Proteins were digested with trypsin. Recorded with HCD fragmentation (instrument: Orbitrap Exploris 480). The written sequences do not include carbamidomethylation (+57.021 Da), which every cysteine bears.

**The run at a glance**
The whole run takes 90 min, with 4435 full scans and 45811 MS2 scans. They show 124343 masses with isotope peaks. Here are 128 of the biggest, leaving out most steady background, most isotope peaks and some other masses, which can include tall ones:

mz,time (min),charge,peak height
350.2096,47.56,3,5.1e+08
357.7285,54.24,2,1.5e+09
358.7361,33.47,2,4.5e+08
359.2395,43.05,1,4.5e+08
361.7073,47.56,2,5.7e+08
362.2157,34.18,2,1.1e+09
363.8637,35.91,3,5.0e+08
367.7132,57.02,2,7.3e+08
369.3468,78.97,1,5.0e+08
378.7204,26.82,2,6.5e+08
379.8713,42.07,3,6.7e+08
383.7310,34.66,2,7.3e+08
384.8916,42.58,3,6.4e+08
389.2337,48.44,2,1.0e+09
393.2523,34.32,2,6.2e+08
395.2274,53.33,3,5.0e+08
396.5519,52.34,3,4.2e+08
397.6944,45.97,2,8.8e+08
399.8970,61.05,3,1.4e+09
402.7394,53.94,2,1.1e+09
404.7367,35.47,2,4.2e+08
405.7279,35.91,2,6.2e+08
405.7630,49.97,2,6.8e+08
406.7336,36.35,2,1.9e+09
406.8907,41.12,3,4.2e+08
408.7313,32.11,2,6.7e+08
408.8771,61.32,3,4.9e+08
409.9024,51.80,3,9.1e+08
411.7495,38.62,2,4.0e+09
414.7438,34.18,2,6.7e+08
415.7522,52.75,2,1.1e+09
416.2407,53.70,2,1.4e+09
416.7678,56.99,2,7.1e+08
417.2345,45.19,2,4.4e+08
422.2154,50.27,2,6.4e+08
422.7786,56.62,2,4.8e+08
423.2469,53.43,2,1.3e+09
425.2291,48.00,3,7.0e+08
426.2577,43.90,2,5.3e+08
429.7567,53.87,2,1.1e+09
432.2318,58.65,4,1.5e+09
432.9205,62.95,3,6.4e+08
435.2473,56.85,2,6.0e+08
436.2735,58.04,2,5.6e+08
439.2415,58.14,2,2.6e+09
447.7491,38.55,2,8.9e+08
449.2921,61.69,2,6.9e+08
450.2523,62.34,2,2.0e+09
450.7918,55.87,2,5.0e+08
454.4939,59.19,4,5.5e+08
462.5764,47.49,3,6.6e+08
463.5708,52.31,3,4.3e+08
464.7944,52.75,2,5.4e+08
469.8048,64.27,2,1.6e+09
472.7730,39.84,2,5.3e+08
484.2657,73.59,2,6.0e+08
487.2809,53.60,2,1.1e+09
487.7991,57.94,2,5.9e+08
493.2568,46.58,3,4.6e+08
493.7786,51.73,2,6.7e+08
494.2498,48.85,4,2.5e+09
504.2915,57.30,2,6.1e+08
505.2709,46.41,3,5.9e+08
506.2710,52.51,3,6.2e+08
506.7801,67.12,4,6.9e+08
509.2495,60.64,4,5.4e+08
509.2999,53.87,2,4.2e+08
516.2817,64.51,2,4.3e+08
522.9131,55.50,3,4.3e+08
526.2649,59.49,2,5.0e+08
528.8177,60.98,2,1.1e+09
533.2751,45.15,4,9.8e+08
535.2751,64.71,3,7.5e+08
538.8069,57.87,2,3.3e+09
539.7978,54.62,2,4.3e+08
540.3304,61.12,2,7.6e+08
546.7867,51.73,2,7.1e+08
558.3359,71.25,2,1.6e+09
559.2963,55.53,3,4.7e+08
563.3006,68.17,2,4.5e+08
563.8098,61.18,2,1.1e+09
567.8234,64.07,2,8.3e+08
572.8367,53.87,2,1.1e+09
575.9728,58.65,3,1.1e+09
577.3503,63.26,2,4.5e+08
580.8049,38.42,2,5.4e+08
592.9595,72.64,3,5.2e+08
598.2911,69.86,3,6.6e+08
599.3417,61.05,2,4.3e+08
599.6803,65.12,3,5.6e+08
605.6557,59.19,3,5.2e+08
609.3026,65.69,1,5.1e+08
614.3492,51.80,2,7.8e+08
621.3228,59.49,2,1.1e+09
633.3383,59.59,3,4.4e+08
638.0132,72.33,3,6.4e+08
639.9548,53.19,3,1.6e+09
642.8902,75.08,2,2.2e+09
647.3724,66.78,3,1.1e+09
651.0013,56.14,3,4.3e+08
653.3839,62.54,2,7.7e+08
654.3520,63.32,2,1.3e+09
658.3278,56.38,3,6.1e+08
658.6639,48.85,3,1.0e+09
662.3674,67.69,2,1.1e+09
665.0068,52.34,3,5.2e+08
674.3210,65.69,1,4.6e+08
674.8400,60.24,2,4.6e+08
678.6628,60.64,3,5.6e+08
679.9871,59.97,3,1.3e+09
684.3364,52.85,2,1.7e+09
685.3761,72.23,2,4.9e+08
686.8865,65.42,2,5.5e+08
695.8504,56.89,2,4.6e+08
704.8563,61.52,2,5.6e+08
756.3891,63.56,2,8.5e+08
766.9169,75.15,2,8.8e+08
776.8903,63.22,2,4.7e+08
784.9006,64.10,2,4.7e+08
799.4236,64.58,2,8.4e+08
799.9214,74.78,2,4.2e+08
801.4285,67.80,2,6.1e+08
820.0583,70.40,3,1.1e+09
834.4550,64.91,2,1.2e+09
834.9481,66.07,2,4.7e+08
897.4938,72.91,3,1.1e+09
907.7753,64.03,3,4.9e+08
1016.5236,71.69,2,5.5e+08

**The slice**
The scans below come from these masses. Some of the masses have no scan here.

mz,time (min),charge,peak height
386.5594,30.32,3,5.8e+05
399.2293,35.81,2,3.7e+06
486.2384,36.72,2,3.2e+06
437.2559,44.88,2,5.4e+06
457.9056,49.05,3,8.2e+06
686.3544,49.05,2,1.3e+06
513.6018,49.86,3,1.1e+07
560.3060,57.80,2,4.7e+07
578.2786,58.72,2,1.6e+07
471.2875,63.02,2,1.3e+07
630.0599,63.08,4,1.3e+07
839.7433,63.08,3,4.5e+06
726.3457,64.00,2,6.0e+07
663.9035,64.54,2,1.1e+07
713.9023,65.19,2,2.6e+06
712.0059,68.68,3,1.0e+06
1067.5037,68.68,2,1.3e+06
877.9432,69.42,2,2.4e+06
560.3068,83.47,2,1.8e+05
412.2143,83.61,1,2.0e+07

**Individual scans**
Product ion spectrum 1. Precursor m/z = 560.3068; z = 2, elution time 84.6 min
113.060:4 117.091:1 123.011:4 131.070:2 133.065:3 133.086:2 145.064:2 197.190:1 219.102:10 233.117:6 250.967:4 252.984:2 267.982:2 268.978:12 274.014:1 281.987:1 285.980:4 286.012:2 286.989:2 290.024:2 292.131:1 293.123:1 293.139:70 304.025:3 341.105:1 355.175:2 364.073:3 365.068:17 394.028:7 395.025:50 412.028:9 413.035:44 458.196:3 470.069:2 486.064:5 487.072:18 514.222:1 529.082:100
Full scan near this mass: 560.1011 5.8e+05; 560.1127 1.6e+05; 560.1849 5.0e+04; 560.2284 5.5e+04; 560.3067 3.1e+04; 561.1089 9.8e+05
Proposed peptide: unassigned

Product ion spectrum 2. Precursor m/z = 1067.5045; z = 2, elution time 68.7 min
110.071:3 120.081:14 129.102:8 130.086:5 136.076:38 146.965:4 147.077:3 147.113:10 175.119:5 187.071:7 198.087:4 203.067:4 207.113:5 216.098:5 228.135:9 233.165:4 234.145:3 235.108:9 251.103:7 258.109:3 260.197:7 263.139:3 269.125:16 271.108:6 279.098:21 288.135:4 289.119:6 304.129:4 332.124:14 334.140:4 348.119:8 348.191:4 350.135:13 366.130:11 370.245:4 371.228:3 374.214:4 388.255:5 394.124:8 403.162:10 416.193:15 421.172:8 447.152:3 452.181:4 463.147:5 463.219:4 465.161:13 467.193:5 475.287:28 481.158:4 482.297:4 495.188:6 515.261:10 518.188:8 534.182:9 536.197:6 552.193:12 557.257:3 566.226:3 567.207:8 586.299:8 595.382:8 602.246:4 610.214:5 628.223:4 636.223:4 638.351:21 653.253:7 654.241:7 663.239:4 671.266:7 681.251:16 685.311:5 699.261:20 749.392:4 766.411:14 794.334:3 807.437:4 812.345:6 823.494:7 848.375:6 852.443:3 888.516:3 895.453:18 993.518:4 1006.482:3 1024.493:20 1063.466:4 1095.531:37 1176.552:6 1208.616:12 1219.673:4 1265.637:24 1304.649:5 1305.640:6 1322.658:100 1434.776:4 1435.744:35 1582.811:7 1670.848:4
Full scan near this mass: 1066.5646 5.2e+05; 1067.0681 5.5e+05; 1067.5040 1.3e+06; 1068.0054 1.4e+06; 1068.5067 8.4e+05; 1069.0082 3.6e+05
Proposed peptide: ADYDSFIGGLAEEQYSQIK
Confidence in the match: near certain
Peak labels: 147.113: y1; 260.197: y2; 388.255: y3; 475.287: y4; 638.351: y5; 766.411: y6; 895.453: y7; 1024.493: y8; 1095.531: y9; 1208.616: y10; 1265.637: y11; 1322.658: y12; 1435.744: y13; 1582.811: y14; 187.071: b2; 350.135: b3; 465.161: b4; 552.193: b5; 699.261: b6; 812.345: b7; 129.102: y1-H2O; 130.086: y1-NH3; 370.245: y3-H2O; 371.228: y3-NH3; 1006.482: y8-H2O; 1304.649: y12-H2O; 1305.640: y12-NH3; 332.124: b3-H2O; 447.152: b4-H2O; 534.182: b5-H2O; 681.251: b6-H2O; 794.334: b7-H2O; 671.266: a6; 198.087: internal-SQ-H2O; 203.067: internal-DS; 207.113: internal-SF-CO; 216.098: internal-SQ; 228.135: internal-IGG; 235.108: internal-SF; 251.103: internal-YS; 258.109: internal-EQ; 279.098: internal-DY; 348.119: internal-YDS-H2O; 348.191: internal-SFI; 366.130: internal-YDS; 394.124: internal-DYD; 403.162: internal-EQY-H2O; 421.172: internal-EQY; 463.219: internal-DSFI; 481.158: internal-DYDS; 120.081: F immonium; 136.076: Y immonium

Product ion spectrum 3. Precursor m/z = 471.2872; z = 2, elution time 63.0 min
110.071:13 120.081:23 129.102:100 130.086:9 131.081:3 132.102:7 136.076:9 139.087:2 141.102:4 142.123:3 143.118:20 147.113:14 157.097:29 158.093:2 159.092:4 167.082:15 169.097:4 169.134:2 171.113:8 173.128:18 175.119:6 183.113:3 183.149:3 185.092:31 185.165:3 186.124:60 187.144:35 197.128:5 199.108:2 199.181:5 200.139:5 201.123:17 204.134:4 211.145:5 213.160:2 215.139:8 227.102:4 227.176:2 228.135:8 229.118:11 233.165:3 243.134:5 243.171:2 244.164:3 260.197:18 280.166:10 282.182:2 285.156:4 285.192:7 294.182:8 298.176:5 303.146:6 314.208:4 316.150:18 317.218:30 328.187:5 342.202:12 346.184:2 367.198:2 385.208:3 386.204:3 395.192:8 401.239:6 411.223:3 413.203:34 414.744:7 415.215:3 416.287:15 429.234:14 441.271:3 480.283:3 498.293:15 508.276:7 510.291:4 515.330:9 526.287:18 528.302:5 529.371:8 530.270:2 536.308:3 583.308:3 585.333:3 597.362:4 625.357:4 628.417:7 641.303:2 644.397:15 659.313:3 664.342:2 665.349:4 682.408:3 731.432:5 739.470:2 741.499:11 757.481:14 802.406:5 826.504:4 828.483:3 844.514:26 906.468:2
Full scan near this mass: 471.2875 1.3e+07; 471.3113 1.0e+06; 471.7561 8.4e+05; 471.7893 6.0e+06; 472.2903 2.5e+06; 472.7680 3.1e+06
Proposed peptide: PSLDLVGKL
Confidence in the match: near certain
Peak labels: 132.102: y1; 260.197: y2; 317.218: y3; 416.287: y4; 529.371: y5; 644.397: y6; 757.481: y7; 844.514: y8; 185.092: b2; 298.176: b3; 413.203: b4; 526.287: b5; 625.357: b6; 243.171: y2-NH3; 739.470: y7-H2O; 826.504: y8-H2O; 167.082: b2-H2O; 280.166: b3-H2O; 395.192: b4-H2O; 508.276: b5-H2O; 157.097: a2; 385.208: a4; 498.293: a5; 597.362: a6; 285.192: internal-VGK; 316.150: internal-SLD; 328.187: internal-DLV; 342.202: internal-LDL; 429.234: internal-SLDL; 441.271: internal-LDLV

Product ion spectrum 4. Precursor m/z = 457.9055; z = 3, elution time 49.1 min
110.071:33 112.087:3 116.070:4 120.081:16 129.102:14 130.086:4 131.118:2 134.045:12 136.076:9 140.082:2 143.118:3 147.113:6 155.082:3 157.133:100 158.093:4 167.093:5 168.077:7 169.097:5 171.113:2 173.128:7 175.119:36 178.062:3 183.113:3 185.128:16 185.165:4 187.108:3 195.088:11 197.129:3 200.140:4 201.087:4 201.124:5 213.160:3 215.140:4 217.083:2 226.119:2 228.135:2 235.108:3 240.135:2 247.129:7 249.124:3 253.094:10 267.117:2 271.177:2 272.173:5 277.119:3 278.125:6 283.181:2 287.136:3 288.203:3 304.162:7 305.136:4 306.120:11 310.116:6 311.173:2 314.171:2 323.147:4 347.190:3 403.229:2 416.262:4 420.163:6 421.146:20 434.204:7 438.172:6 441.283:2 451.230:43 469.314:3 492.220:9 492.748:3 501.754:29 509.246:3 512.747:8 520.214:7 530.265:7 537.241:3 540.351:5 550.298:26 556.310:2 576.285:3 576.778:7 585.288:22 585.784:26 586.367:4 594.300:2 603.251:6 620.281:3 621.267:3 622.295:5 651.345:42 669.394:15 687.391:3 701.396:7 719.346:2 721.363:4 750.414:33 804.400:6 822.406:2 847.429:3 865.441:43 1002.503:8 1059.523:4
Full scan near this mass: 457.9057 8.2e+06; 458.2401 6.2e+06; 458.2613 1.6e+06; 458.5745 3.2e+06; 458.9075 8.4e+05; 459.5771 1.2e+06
Proposed peptide: AIQGHDVTVFER
Confidence in the match: near certain
Peak labels: 175.119: y1; 304.162: y2; 451.230: y3; 226.119: y3 2+; 550.298: y4; 651.345: y5; 750.414: y6; 865.441: y7; 1002.503: y8; 501.754: y8 2+; 1059.523: y9; 530.265: y9 2+; 594.300: y10 2+; 185.128: b2; 622.295: b6; 721.363: b7; 822.406: b8; 158.093: y1-NH3; 287.136: y2-NH3; 434.204: y3-NH3; 847.429: y7-H2O; 492.748: y8-H2O 2+; 585.288: y10-H2O 2+; 585.784: y10-NH3 2+; 804.400: b8-H2O; 157.133: a2; 167.093: internal-GH-CO; 173.128: internal-VT-CO; 183.113: internal-VT-H2O; 195.088: internal-GH; 201.124: internal-VT; 249.124: internal-FE-CO; 253.094: internal-HD; 277.119: internal-FE; 310.116: internal-GHD; 323.147: internal-QGH; 438.172: internal-QGHD; 110.071: H immonium; 112.087: R-NH3 immonium; 120.081: F immonium

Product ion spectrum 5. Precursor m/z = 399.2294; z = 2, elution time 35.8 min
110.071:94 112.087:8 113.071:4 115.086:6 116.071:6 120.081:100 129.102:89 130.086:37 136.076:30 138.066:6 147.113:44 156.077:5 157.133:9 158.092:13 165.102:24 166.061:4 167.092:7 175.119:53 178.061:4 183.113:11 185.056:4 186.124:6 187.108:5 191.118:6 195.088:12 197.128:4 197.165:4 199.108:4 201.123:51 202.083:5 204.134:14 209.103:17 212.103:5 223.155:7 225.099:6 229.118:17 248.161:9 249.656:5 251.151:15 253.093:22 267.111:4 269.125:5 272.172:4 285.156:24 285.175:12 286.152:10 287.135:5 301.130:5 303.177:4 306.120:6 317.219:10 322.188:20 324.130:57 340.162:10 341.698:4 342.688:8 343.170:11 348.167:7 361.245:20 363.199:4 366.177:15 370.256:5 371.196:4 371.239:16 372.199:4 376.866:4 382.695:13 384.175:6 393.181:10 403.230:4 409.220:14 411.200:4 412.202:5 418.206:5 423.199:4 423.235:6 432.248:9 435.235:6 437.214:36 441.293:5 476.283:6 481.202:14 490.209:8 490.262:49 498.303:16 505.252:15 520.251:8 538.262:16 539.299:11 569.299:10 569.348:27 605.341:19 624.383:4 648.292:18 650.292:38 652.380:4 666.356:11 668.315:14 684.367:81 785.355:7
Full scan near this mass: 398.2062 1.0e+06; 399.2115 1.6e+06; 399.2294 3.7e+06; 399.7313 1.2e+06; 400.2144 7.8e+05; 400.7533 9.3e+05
Proposed peptide: IDAHLTK
Confidence in the match: near certain
Peak labels: 147.113: y1; 248.161: y2; 361.245: y3; 498.303: y4; 249.656: y4 2+; 285.175: y5 2+; 684.367: y6; 342.688: y6 2+; 229.118: b2; 437.214: b4; 129.102: y1-H2O; 130.086: y1-NH3; 666.356: y6-H2O; 201.123: a2; 409.220: a4; 322.188: internal-AHL; 324.130: internal-DAH; 423.235: internal-AHLT; 110.071: H immonium
Apparently also in the isolation window: RGEM(ox)PELSTR (3+, m/z 397.86): 175.119: y1; 343.170: b3; 363.199: y3; 476.283: y4; 490.209: b4

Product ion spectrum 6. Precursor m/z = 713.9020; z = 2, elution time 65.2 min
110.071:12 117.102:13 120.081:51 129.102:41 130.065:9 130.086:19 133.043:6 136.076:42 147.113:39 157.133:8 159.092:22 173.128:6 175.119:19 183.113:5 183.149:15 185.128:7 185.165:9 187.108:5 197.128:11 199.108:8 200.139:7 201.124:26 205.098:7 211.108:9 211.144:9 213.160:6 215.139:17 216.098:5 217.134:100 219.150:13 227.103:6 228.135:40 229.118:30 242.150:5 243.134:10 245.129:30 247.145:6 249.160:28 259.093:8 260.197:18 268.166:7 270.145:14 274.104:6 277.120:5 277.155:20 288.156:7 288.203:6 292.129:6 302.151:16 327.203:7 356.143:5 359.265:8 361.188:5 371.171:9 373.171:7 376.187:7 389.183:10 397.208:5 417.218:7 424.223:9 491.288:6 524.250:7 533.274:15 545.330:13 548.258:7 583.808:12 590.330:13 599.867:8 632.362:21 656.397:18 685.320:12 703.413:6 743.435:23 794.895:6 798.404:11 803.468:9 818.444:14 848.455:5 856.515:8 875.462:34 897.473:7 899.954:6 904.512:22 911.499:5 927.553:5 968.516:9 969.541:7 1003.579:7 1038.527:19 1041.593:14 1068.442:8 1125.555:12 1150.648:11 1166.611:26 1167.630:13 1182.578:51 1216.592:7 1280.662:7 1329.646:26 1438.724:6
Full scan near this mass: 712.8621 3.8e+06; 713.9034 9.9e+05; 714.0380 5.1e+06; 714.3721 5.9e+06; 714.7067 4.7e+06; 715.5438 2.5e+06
Proposed peptide: YIFVTGGVVSSLGK
Confidence in the match: very likely
Peak labels: 147.113: y1; 491.288: y5; 803.468: y9; 904.512: y10; 1003.579: y11; 1150.648: y12; 277.155: b2; 424.223: b3; 129.102: y1-H2O; 130.086: y1-NH3; 187.108: y2-NH3; 249.160: a2; 216.098: internal-TGG; 270.145: internal-SSL-H2O; 288.156: internal-SSL; 120.081: F immonium; 136.076: Y immonium
Apparently also in the isolation window: VQVEFVSANPTGLLHMGNAR (3+, m/z 714.04): 175.119: y1; 228.135: b2; 327.203: b3; 417.218: y4; 548.258: y5; 685.320: y6; 798.404: y7; 968.516: y9; 1166.611: y11; 1280.662: y12; 1438.724: y14

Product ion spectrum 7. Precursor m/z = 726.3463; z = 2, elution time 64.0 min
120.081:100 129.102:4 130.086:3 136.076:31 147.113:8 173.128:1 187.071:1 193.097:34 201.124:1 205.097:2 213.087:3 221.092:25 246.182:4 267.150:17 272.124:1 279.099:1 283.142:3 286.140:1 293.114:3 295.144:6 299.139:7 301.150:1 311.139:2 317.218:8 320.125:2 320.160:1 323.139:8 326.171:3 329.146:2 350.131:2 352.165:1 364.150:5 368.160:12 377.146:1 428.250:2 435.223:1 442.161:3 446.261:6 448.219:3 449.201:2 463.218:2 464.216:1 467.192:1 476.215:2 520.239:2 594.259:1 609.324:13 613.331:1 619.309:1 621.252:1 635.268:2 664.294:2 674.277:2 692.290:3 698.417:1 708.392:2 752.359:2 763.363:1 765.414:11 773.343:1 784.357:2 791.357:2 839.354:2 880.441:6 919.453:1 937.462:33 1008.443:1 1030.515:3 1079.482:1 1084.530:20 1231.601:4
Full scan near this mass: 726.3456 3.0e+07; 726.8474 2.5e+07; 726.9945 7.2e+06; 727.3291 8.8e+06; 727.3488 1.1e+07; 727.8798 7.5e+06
Proposed peptide: GYFFGDGVYEAVK
Confidence in the match: near certain
Peak labels: 147.113: y1; 246.182: y2; 317.218: y3; 446.261: y4; 609.324: y5; 708.392: y6; 765.414: y7; 880.441: y8; 937.462: y9; 1084.530: y10; 1231.601: y11; 221.092: b2; 368.160: b3; 129.102: y1-H2O; 130.086: y1-NH3; 428.250: y4-H2O; 919.453: y9-H2O; 193.097: a2; 205.097: internal-FG; 267.150: internal-FF-CO; 272.124: internal-DGV; 283.142: internal-YF-CO; 293.114: internal-YE; 295.144: internal-FF; 311.139: internal-YF; 320.125: internal-FGD; 320.160: internal-GVY; 329.146: internal-GDGV; 352.165: internal-FFG; 364.150: internal-YEA; 377.146: internal-FGDG; 449.201: internal-GVYE; 463.218: internal-VYEA; 467.192: internal-FFGD; 120.081: F immonium; 136.076: Y immonium

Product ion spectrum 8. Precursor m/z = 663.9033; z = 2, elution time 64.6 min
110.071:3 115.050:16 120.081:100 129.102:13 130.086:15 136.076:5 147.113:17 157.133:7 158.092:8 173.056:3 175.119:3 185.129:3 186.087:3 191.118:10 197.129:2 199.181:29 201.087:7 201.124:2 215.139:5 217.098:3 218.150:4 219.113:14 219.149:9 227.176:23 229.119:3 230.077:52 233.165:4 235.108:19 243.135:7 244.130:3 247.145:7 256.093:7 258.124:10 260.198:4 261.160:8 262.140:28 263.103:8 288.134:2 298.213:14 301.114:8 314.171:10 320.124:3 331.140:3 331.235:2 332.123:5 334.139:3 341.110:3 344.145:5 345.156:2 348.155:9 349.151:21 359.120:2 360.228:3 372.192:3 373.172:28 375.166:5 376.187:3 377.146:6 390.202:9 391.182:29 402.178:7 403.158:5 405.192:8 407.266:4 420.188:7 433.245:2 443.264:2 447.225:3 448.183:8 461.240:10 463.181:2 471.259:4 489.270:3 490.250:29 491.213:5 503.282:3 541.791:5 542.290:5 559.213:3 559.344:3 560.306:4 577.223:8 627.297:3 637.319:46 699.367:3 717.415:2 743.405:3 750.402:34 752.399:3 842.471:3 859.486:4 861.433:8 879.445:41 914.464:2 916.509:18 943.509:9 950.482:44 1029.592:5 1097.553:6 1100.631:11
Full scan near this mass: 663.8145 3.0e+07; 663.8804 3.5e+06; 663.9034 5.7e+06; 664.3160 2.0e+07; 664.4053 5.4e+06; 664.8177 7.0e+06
Proposed peptide: IIAIGGGSVIDIAK
Confidence in the match: very likely
Peak labels: 147.113: y1; 218.150: y2; 331.235: y3; 559.344: y5; 859.486: y9; 916.509: y10; 1029.592: y11; 1100.631: y12; 227.176: b2; 298.213: b3; 129.102: y1-H2O; 130.086: y1-NH3; 201.124: y2-NH3; 199.181: a2
Apparently also in the isolation window: GGDFAEIFVEDK (2+, m/z 663.81): 115.050: b2; 230.077: b3; 262.140: y2; 377.146: b4; 391.182: y3; 448.183: b5; 490.250: y4; 577.223: b6; 637.319: y5; 750.402: y6; 879.445: y7; 950.482: y8; 1097.553: y9

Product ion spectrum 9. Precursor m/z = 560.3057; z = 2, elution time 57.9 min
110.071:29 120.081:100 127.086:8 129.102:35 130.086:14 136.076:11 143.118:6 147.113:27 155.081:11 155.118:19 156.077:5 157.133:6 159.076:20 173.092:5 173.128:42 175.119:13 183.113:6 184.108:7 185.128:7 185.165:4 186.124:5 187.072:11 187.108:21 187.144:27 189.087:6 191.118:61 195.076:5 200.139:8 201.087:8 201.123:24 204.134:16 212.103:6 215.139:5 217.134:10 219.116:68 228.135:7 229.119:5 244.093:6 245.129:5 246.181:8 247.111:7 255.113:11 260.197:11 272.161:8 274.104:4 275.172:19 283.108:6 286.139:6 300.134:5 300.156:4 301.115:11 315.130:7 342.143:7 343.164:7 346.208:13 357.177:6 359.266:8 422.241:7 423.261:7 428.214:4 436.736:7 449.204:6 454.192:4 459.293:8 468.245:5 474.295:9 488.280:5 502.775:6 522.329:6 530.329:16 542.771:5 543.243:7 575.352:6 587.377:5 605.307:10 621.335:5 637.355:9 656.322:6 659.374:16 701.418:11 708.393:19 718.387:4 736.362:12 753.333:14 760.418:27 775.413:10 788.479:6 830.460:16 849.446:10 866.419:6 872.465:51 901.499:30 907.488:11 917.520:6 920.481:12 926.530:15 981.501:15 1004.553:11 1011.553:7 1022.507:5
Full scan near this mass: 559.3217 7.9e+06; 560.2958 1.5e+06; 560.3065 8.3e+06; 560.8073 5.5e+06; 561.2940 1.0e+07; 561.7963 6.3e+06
Proposed peptide: AFAENIDLVK
Confidence in the match: near certain
Peak labels: 147.113: y1; 246.181: y2; 359.266: y3; 474.295: y4; 587.377: y5; 701.418: y6; 830.460: y7; 901.499: y8; 219.116: b2; 129.102: y1-H2O; 130.086: y1-NH3; 191.118: a2; 315.130: internal-AEN; 343.164: internal-NID; 357.177: internal-ENI; 428.214: internal-AENI; 120.081: F immonium
Apparently also in the isolation window: NPFTEALAAGK (2+, m/z 559.80): 204.134: y2; 212.103: b2; 275.172: y3; 346.208: y4; 459.293: y5; 530.329: y6; 659.374: y7; 760.418: y8; 907.488: y9

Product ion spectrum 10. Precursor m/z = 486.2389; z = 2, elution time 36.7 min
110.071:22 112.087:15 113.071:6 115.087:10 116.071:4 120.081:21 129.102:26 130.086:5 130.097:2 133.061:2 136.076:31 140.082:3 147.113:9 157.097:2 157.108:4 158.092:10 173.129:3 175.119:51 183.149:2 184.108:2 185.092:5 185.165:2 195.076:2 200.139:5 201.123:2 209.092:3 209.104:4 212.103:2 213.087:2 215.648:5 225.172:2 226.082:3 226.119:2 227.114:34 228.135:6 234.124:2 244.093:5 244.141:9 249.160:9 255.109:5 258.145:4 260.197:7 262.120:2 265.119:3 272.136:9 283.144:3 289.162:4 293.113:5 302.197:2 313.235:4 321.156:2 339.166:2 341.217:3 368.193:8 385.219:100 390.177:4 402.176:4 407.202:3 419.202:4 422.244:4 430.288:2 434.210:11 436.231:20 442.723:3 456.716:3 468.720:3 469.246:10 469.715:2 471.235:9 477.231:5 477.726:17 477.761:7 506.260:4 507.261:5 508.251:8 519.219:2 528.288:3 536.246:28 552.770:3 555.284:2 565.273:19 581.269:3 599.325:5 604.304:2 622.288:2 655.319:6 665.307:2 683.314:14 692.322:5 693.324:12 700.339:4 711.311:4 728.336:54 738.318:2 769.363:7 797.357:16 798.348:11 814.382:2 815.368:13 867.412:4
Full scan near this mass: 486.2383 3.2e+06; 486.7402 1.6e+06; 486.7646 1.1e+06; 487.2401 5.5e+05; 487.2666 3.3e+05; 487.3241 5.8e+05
Proposed peptide: SRYEFNR
Confidence in the match: near certain
Peak labels: 175.119: y1; 289.162: y2; 436.231: y3; 565.273: y4; 728.336: y5; 442.723: y6 2+; 244.141: b2; 407.202: b3; 536.246: b4; 683.314: b5; 797.357: b6; 157.108: y1-H2O; 158.092: y1-NH3; 272.136: y2-NH3; 419.202: y3-NH3; 711.311: y5-NH3; 867.412: y6-NH3; 434.210: y6-NH3 2+; 227.114: b2-NH3; 390.177: b3-NH3; 519.219: b4-NH3; 665.307: b5-H2O; 508.251: a4; 655.319: a5; 769.363: a6; 477.231: precursor-H2O 2+; 477.726: precursor-NH3 2+; 234.124: internal-FN-CO; 262.120: internal-FN; 265.119: internal-YE-CO; 293.113: internal-YE; 112.087: R-NH3 immonium; 120.081: F immonium; 136.076: Y immonium

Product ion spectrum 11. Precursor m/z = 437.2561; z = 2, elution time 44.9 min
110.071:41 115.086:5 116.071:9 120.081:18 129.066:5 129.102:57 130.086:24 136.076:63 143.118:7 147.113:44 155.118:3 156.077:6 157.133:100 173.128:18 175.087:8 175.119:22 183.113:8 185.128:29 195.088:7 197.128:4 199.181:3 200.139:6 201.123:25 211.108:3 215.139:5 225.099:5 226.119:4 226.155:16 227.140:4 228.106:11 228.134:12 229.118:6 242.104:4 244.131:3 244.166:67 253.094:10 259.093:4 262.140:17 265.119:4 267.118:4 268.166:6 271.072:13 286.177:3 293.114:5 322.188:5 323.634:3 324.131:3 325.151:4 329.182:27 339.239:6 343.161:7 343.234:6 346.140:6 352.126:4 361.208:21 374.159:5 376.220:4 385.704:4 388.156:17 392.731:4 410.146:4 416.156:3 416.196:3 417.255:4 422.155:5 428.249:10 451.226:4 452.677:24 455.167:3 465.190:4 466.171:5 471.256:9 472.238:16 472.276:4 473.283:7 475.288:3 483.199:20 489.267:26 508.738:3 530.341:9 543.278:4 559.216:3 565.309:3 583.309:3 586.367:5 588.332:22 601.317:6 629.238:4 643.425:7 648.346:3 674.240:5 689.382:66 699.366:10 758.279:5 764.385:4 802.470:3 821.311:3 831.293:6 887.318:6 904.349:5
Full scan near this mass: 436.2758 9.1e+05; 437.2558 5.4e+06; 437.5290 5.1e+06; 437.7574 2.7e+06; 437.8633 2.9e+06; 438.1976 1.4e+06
Proposed peptide: ALTVQVDK
Confidence in the match: near certain
Peak labels: 147.113: y1; 262.140: y2; 361.208: y3; 489.267: y4; 588.332: y5; 689.382: y6; 802.470: y7; 185.128: b2; 286.177: b3; 129.102: y1-H2O; 130.086: y1-NH3; 244.131: y2-H2O; 471.256: y4-H2O; 472.238: y4-NH3; 392.731: y7-H2O 2+; 268.166: b3-H2O; 157.133: a2; 428.249: precursor-H2O 2+; 329.182: internal-TVQ; 343.161: internal-QVD

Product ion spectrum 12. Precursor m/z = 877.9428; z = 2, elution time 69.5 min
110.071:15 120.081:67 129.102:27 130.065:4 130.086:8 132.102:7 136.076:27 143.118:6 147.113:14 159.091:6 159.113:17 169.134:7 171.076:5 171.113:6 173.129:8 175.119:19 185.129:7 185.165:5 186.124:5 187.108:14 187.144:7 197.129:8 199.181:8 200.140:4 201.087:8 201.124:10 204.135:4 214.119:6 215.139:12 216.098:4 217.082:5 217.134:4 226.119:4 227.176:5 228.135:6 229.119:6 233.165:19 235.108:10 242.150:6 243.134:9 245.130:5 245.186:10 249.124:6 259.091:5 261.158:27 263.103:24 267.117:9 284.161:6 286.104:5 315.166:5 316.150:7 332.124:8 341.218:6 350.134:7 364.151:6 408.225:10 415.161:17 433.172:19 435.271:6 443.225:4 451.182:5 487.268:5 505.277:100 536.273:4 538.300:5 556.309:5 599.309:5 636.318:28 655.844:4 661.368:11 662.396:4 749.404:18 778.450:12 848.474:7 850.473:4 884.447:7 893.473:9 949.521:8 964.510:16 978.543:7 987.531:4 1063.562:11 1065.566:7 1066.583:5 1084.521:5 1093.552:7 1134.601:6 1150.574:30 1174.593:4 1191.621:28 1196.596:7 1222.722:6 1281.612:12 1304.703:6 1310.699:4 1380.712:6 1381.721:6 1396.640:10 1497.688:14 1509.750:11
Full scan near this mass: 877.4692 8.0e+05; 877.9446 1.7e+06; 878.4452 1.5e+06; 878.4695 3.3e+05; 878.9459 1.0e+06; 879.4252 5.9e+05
Proposed peptide: FDSTIGANTVLMPFGGK
Confidence in the match: near certain
Peak labels: 147.113: y1; 204.135: y2; 261.158: y3; 408.225: y4; 505.277: y5; 636.318: y6; 749.404: y7; 848.474: y8; 949.521: y9; 1063.562: y10; 1134.601: y11; 1191.621: y12; 1304.703: y13; 263.103: b2; 350.134: b3; 451.182: b4; 129.102: y1-H2O; 130.086: y1-NH3; 186.124: y2-H2O; 187.108: y2-NH3; 1174.593: y12-NH3; 332.124: b3-H2O; 433.172: b4-H2O; 235.108: a2; 143.118: internal-IG-CO; 171.113: internal-IG; 173.129: internal-TV-CO; 187.144: internal-TI-CO; 197.129: internal-TI-H2O; 201.124: internal-TV; 215.139: internal-TI; 216.098: internal-NT; 217.134: internal-PF-CO; 242.150: internal-IGA; 245.130: internal-PF; 315.166: internal-NTV; 120.081: F immonium

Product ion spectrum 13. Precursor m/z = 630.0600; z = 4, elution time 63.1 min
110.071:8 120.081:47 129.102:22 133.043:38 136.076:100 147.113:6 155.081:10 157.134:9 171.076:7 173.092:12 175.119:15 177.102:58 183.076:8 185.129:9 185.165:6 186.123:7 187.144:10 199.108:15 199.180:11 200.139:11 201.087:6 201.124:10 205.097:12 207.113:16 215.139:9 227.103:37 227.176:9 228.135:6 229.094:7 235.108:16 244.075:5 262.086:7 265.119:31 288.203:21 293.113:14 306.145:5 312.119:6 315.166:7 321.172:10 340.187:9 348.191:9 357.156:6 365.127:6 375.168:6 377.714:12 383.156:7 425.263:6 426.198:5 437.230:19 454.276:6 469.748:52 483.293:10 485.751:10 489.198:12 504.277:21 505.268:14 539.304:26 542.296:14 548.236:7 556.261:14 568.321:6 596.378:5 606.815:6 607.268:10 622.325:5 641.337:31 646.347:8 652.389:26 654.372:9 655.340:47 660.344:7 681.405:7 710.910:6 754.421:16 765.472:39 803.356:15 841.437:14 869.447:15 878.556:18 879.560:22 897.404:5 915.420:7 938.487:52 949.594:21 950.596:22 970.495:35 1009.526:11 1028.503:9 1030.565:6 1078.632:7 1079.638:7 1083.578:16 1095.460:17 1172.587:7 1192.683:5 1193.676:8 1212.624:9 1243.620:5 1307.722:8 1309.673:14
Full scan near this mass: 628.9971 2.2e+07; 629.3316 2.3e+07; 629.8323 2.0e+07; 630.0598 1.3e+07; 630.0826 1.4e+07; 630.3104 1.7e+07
Proposed peptide: YEGKEPFEDLPEITDIHSEIR
Confidence in the match: near certain
Peak labels: 175.119: y1; 288.203: y2; 504.277: y4; 641.337: y5; 321.172: y5 2+; 754.421: y6; 377.714: y6 2+; 869.447: y7; 970.495: y8; 485.751: y8 2+; 1083.578: y9; 542.296: y9 2+; 1212.624: y10; 606.815: y10 2+; 1309.673: y11; 655.340: y11 2+; 437.230: y11 3+; 293.113: b2; 607.268: b5; 426.198: b7 2+; 1095.460: b9; 548.236: b9 2+; 265.119: a2; 315.166: internal-EGK; 340.187: internal-LPE; 489.198: internal-PFED; 556.261: internal-PEITD; 110.071: H immonium; 120.081: F immonium; 136.076: Y immonium
Apparently also in the isolation window: GFCTLNNEAILINHLR (3+, m/z 629.00): 205.097: b2; 365.127: b3; 425.263: y3; 539.304: y4; 652.389: y5; 765.472: y6; 878.556: y7; 949.594: y8; 1078.632: y9; 1192.683: y10

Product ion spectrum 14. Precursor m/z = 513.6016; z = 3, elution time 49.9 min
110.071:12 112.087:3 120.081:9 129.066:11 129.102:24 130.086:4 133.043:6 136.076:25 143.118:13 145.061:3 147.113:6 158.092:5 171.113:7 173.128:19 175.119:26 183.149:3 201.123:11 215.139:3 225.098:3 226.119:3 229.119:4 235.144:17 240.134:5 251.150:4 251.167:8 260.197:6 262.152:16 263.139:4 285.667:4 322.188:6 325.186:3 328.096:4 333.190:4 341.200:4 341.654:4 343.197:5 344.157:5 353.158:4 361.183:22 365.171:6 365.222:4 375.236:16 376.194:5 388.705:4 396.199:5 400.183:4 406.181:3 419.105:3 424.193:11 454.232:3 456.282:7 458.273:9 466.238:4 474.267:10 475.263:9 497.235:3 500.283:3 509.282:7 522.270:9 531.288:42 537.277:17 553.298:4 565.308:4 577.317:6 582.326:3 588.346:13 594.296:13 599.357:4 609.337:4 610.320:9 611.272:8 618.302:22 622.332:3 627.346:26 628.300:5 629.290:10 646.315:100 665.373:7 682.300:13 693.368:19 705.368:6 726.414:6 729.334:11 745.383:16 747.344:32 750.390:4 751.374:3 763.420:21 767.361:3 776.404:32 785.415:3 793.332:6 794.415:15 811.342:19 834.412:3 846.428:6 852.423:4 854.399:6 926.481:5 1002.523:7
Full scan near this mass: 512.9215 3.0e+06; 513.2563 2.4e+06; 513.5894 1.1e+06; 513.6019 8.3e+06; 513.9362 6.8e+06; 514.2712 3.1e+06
Proposed peptide: AGASHIGVTVN(deam)GLGER
Confidence in the match: near certain
Peak labels: 175.119: y1; 361.183: y3; 474.267: y4; 531.288: y5; 646.315: y6; 745.383: y7; 846.428: y8; 1002.523: y10; 129.066: b2; 424.193: b5; 537.277: b6; 594.296: b7; 693.368: b8; 794.415: b9; 158.092: y1-NH3; 344.157: y3-NH3; 628.300: y6-H2O; 629.290: y6-NH3; 406.181: b5-H2O; 776.404: b9-H2O; 388.705: b9-H2O 2+; 396.199: a5; 509.282: a6; 665.373: a8; 353.158: internal-GASH; 110.071: H immonium; 112.087: R-NH3 immonium

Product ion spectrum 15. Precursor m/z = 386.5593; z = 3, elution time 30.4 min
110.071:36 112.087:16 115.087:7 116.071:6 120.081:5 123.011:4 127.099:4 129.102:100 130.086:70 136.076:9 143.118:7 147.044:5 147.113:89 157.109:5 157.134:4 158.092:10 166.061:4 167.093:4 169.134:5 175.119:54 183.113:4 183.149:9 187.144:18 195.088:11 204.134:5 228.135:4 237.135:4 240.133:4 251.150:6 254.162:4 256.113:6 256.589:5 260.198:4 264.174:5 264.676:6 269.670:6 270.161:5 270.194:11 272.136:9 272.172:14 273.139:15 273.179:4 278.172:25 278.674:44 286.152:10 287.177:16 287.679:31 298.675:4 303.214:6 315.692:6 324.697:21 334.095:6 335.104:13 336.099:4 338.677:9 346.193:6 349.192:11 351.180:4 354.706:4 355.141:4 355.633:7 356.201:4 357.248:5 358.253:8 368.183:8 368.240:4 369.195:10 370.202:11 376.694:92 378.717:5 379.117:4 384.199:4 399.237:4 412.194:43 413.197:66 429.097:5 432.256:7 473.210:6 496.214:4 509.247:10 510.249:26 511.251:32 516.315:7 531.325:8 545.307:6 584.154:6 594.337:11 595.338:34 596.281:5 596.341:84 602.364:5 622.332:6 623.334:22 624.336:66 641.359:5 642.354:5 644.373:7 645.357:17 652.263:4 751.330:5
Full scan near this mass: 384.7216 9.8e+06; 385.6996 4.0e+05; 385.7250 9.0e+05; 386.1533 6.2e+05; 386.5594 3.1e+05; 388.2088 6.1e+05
Proposed peptide: KAINEAVEKR
Confidence in the match: toss-up
Peak labels: 175.119: y1; 303.214: y2; 432.256: y3; 531.325: y4; 602.364: y5; 157.109: y1-H2O; 158.092: y1-NH3; 183.113: b2-NH3; 354.706: b7-H2O 2+; 112.087: R-NH3 immonium

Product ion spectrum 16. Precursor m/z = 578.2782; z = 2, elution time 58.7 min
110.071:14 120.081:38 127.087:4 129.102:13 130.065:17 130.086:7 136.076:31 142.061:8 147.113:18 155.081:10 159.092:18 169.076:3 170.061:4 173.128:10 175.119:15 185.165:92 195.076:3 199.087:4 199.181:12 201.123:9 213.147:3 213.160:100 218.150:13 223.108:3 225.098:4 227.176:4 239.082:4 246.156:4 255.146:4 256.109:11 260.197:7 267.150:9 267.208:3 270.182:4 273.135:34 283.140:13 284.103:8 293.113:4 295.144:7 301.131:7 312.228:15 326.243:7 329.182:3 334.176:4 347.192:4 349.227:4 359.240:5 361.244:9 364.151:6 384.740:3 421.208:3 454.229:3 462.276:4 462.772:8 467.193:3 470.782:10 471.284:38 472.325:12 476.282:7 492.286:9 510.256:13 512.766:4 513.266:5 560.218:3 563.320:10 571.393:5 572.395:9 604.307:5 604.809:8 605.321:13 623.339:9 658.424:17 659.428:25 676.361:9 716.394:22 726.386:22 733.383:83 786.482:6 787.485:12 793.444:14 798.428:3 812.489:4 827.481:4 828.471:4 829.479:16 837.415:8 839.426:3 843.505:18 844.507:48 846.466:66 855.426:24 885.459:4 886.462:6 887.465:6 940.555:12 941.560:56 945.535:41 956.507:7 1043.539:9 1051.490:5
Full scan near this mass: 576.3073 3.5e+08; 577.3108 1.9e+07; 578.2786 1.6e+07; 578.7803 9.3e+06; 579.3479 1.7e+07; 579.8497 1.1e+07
Proposed peptide: NWEYAMTIK
Confidence in the match: near certain
Peak labels: 147.113: y1; 260.197: y2; 361.244: y3; 492.286: y4; 563.320: y5; 726.386: y6; 855.426: y7; 301.131: b2; 129.102: y1-H2O; 130.086: y1-NH3; 837.415: y7-H2O; 284.103: b2-NH3; 273.135: a2; 136.076: Y immonium; 159.092: W immonium
Apparently also in the isolation window: VLPGQSVLLAR (2+, m/z 576.86): 175.119: y1; 213.160: b2; 246.156: y2; 359.240: y3; 472.325: y4; 571.393: y5; 658.424: y6; 786.482: y7; 843.505: y8; 940.555: y9

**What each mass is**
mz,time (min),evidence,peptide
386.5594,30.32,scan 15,KAINEAVEKR (uncertain)
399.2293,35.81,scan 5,IDAHLTK
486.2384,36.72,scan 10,SRYEFNR
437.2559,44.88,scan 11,ALTVQVDK
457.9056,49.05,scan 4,AIQGHDVTVFER
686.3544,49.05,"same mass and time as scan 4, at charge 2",AIQGHDVTVFER
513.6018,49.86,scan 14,AGASHIGVTVN(deam)GLGER
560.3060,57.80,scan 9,AFAENIDLVK
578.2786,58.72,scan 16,NWEYAMTIK
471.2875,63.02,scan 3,PSLDLVGKL
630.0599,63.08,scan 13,YEGKEPFEDLPEITDIHSEIR
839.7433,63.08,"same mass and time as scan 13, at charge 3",YEGKEPFEDLPEITDIHSEIR
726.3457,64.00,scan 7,GYFFGDGVYEAVK
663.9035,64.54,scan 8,IIAIGGGSVIDIAK
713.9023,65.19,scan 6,YIFVTGGVVSSLGK
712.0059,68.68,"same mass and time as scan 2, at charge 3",ADYDSFIGGLAEEQYSQIK
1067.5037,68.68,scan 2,ADYDSFIGGLAEEQYSQIK
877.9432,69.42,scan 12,FDSTIGANTVLMPFGGK
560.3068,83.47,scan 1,unknown
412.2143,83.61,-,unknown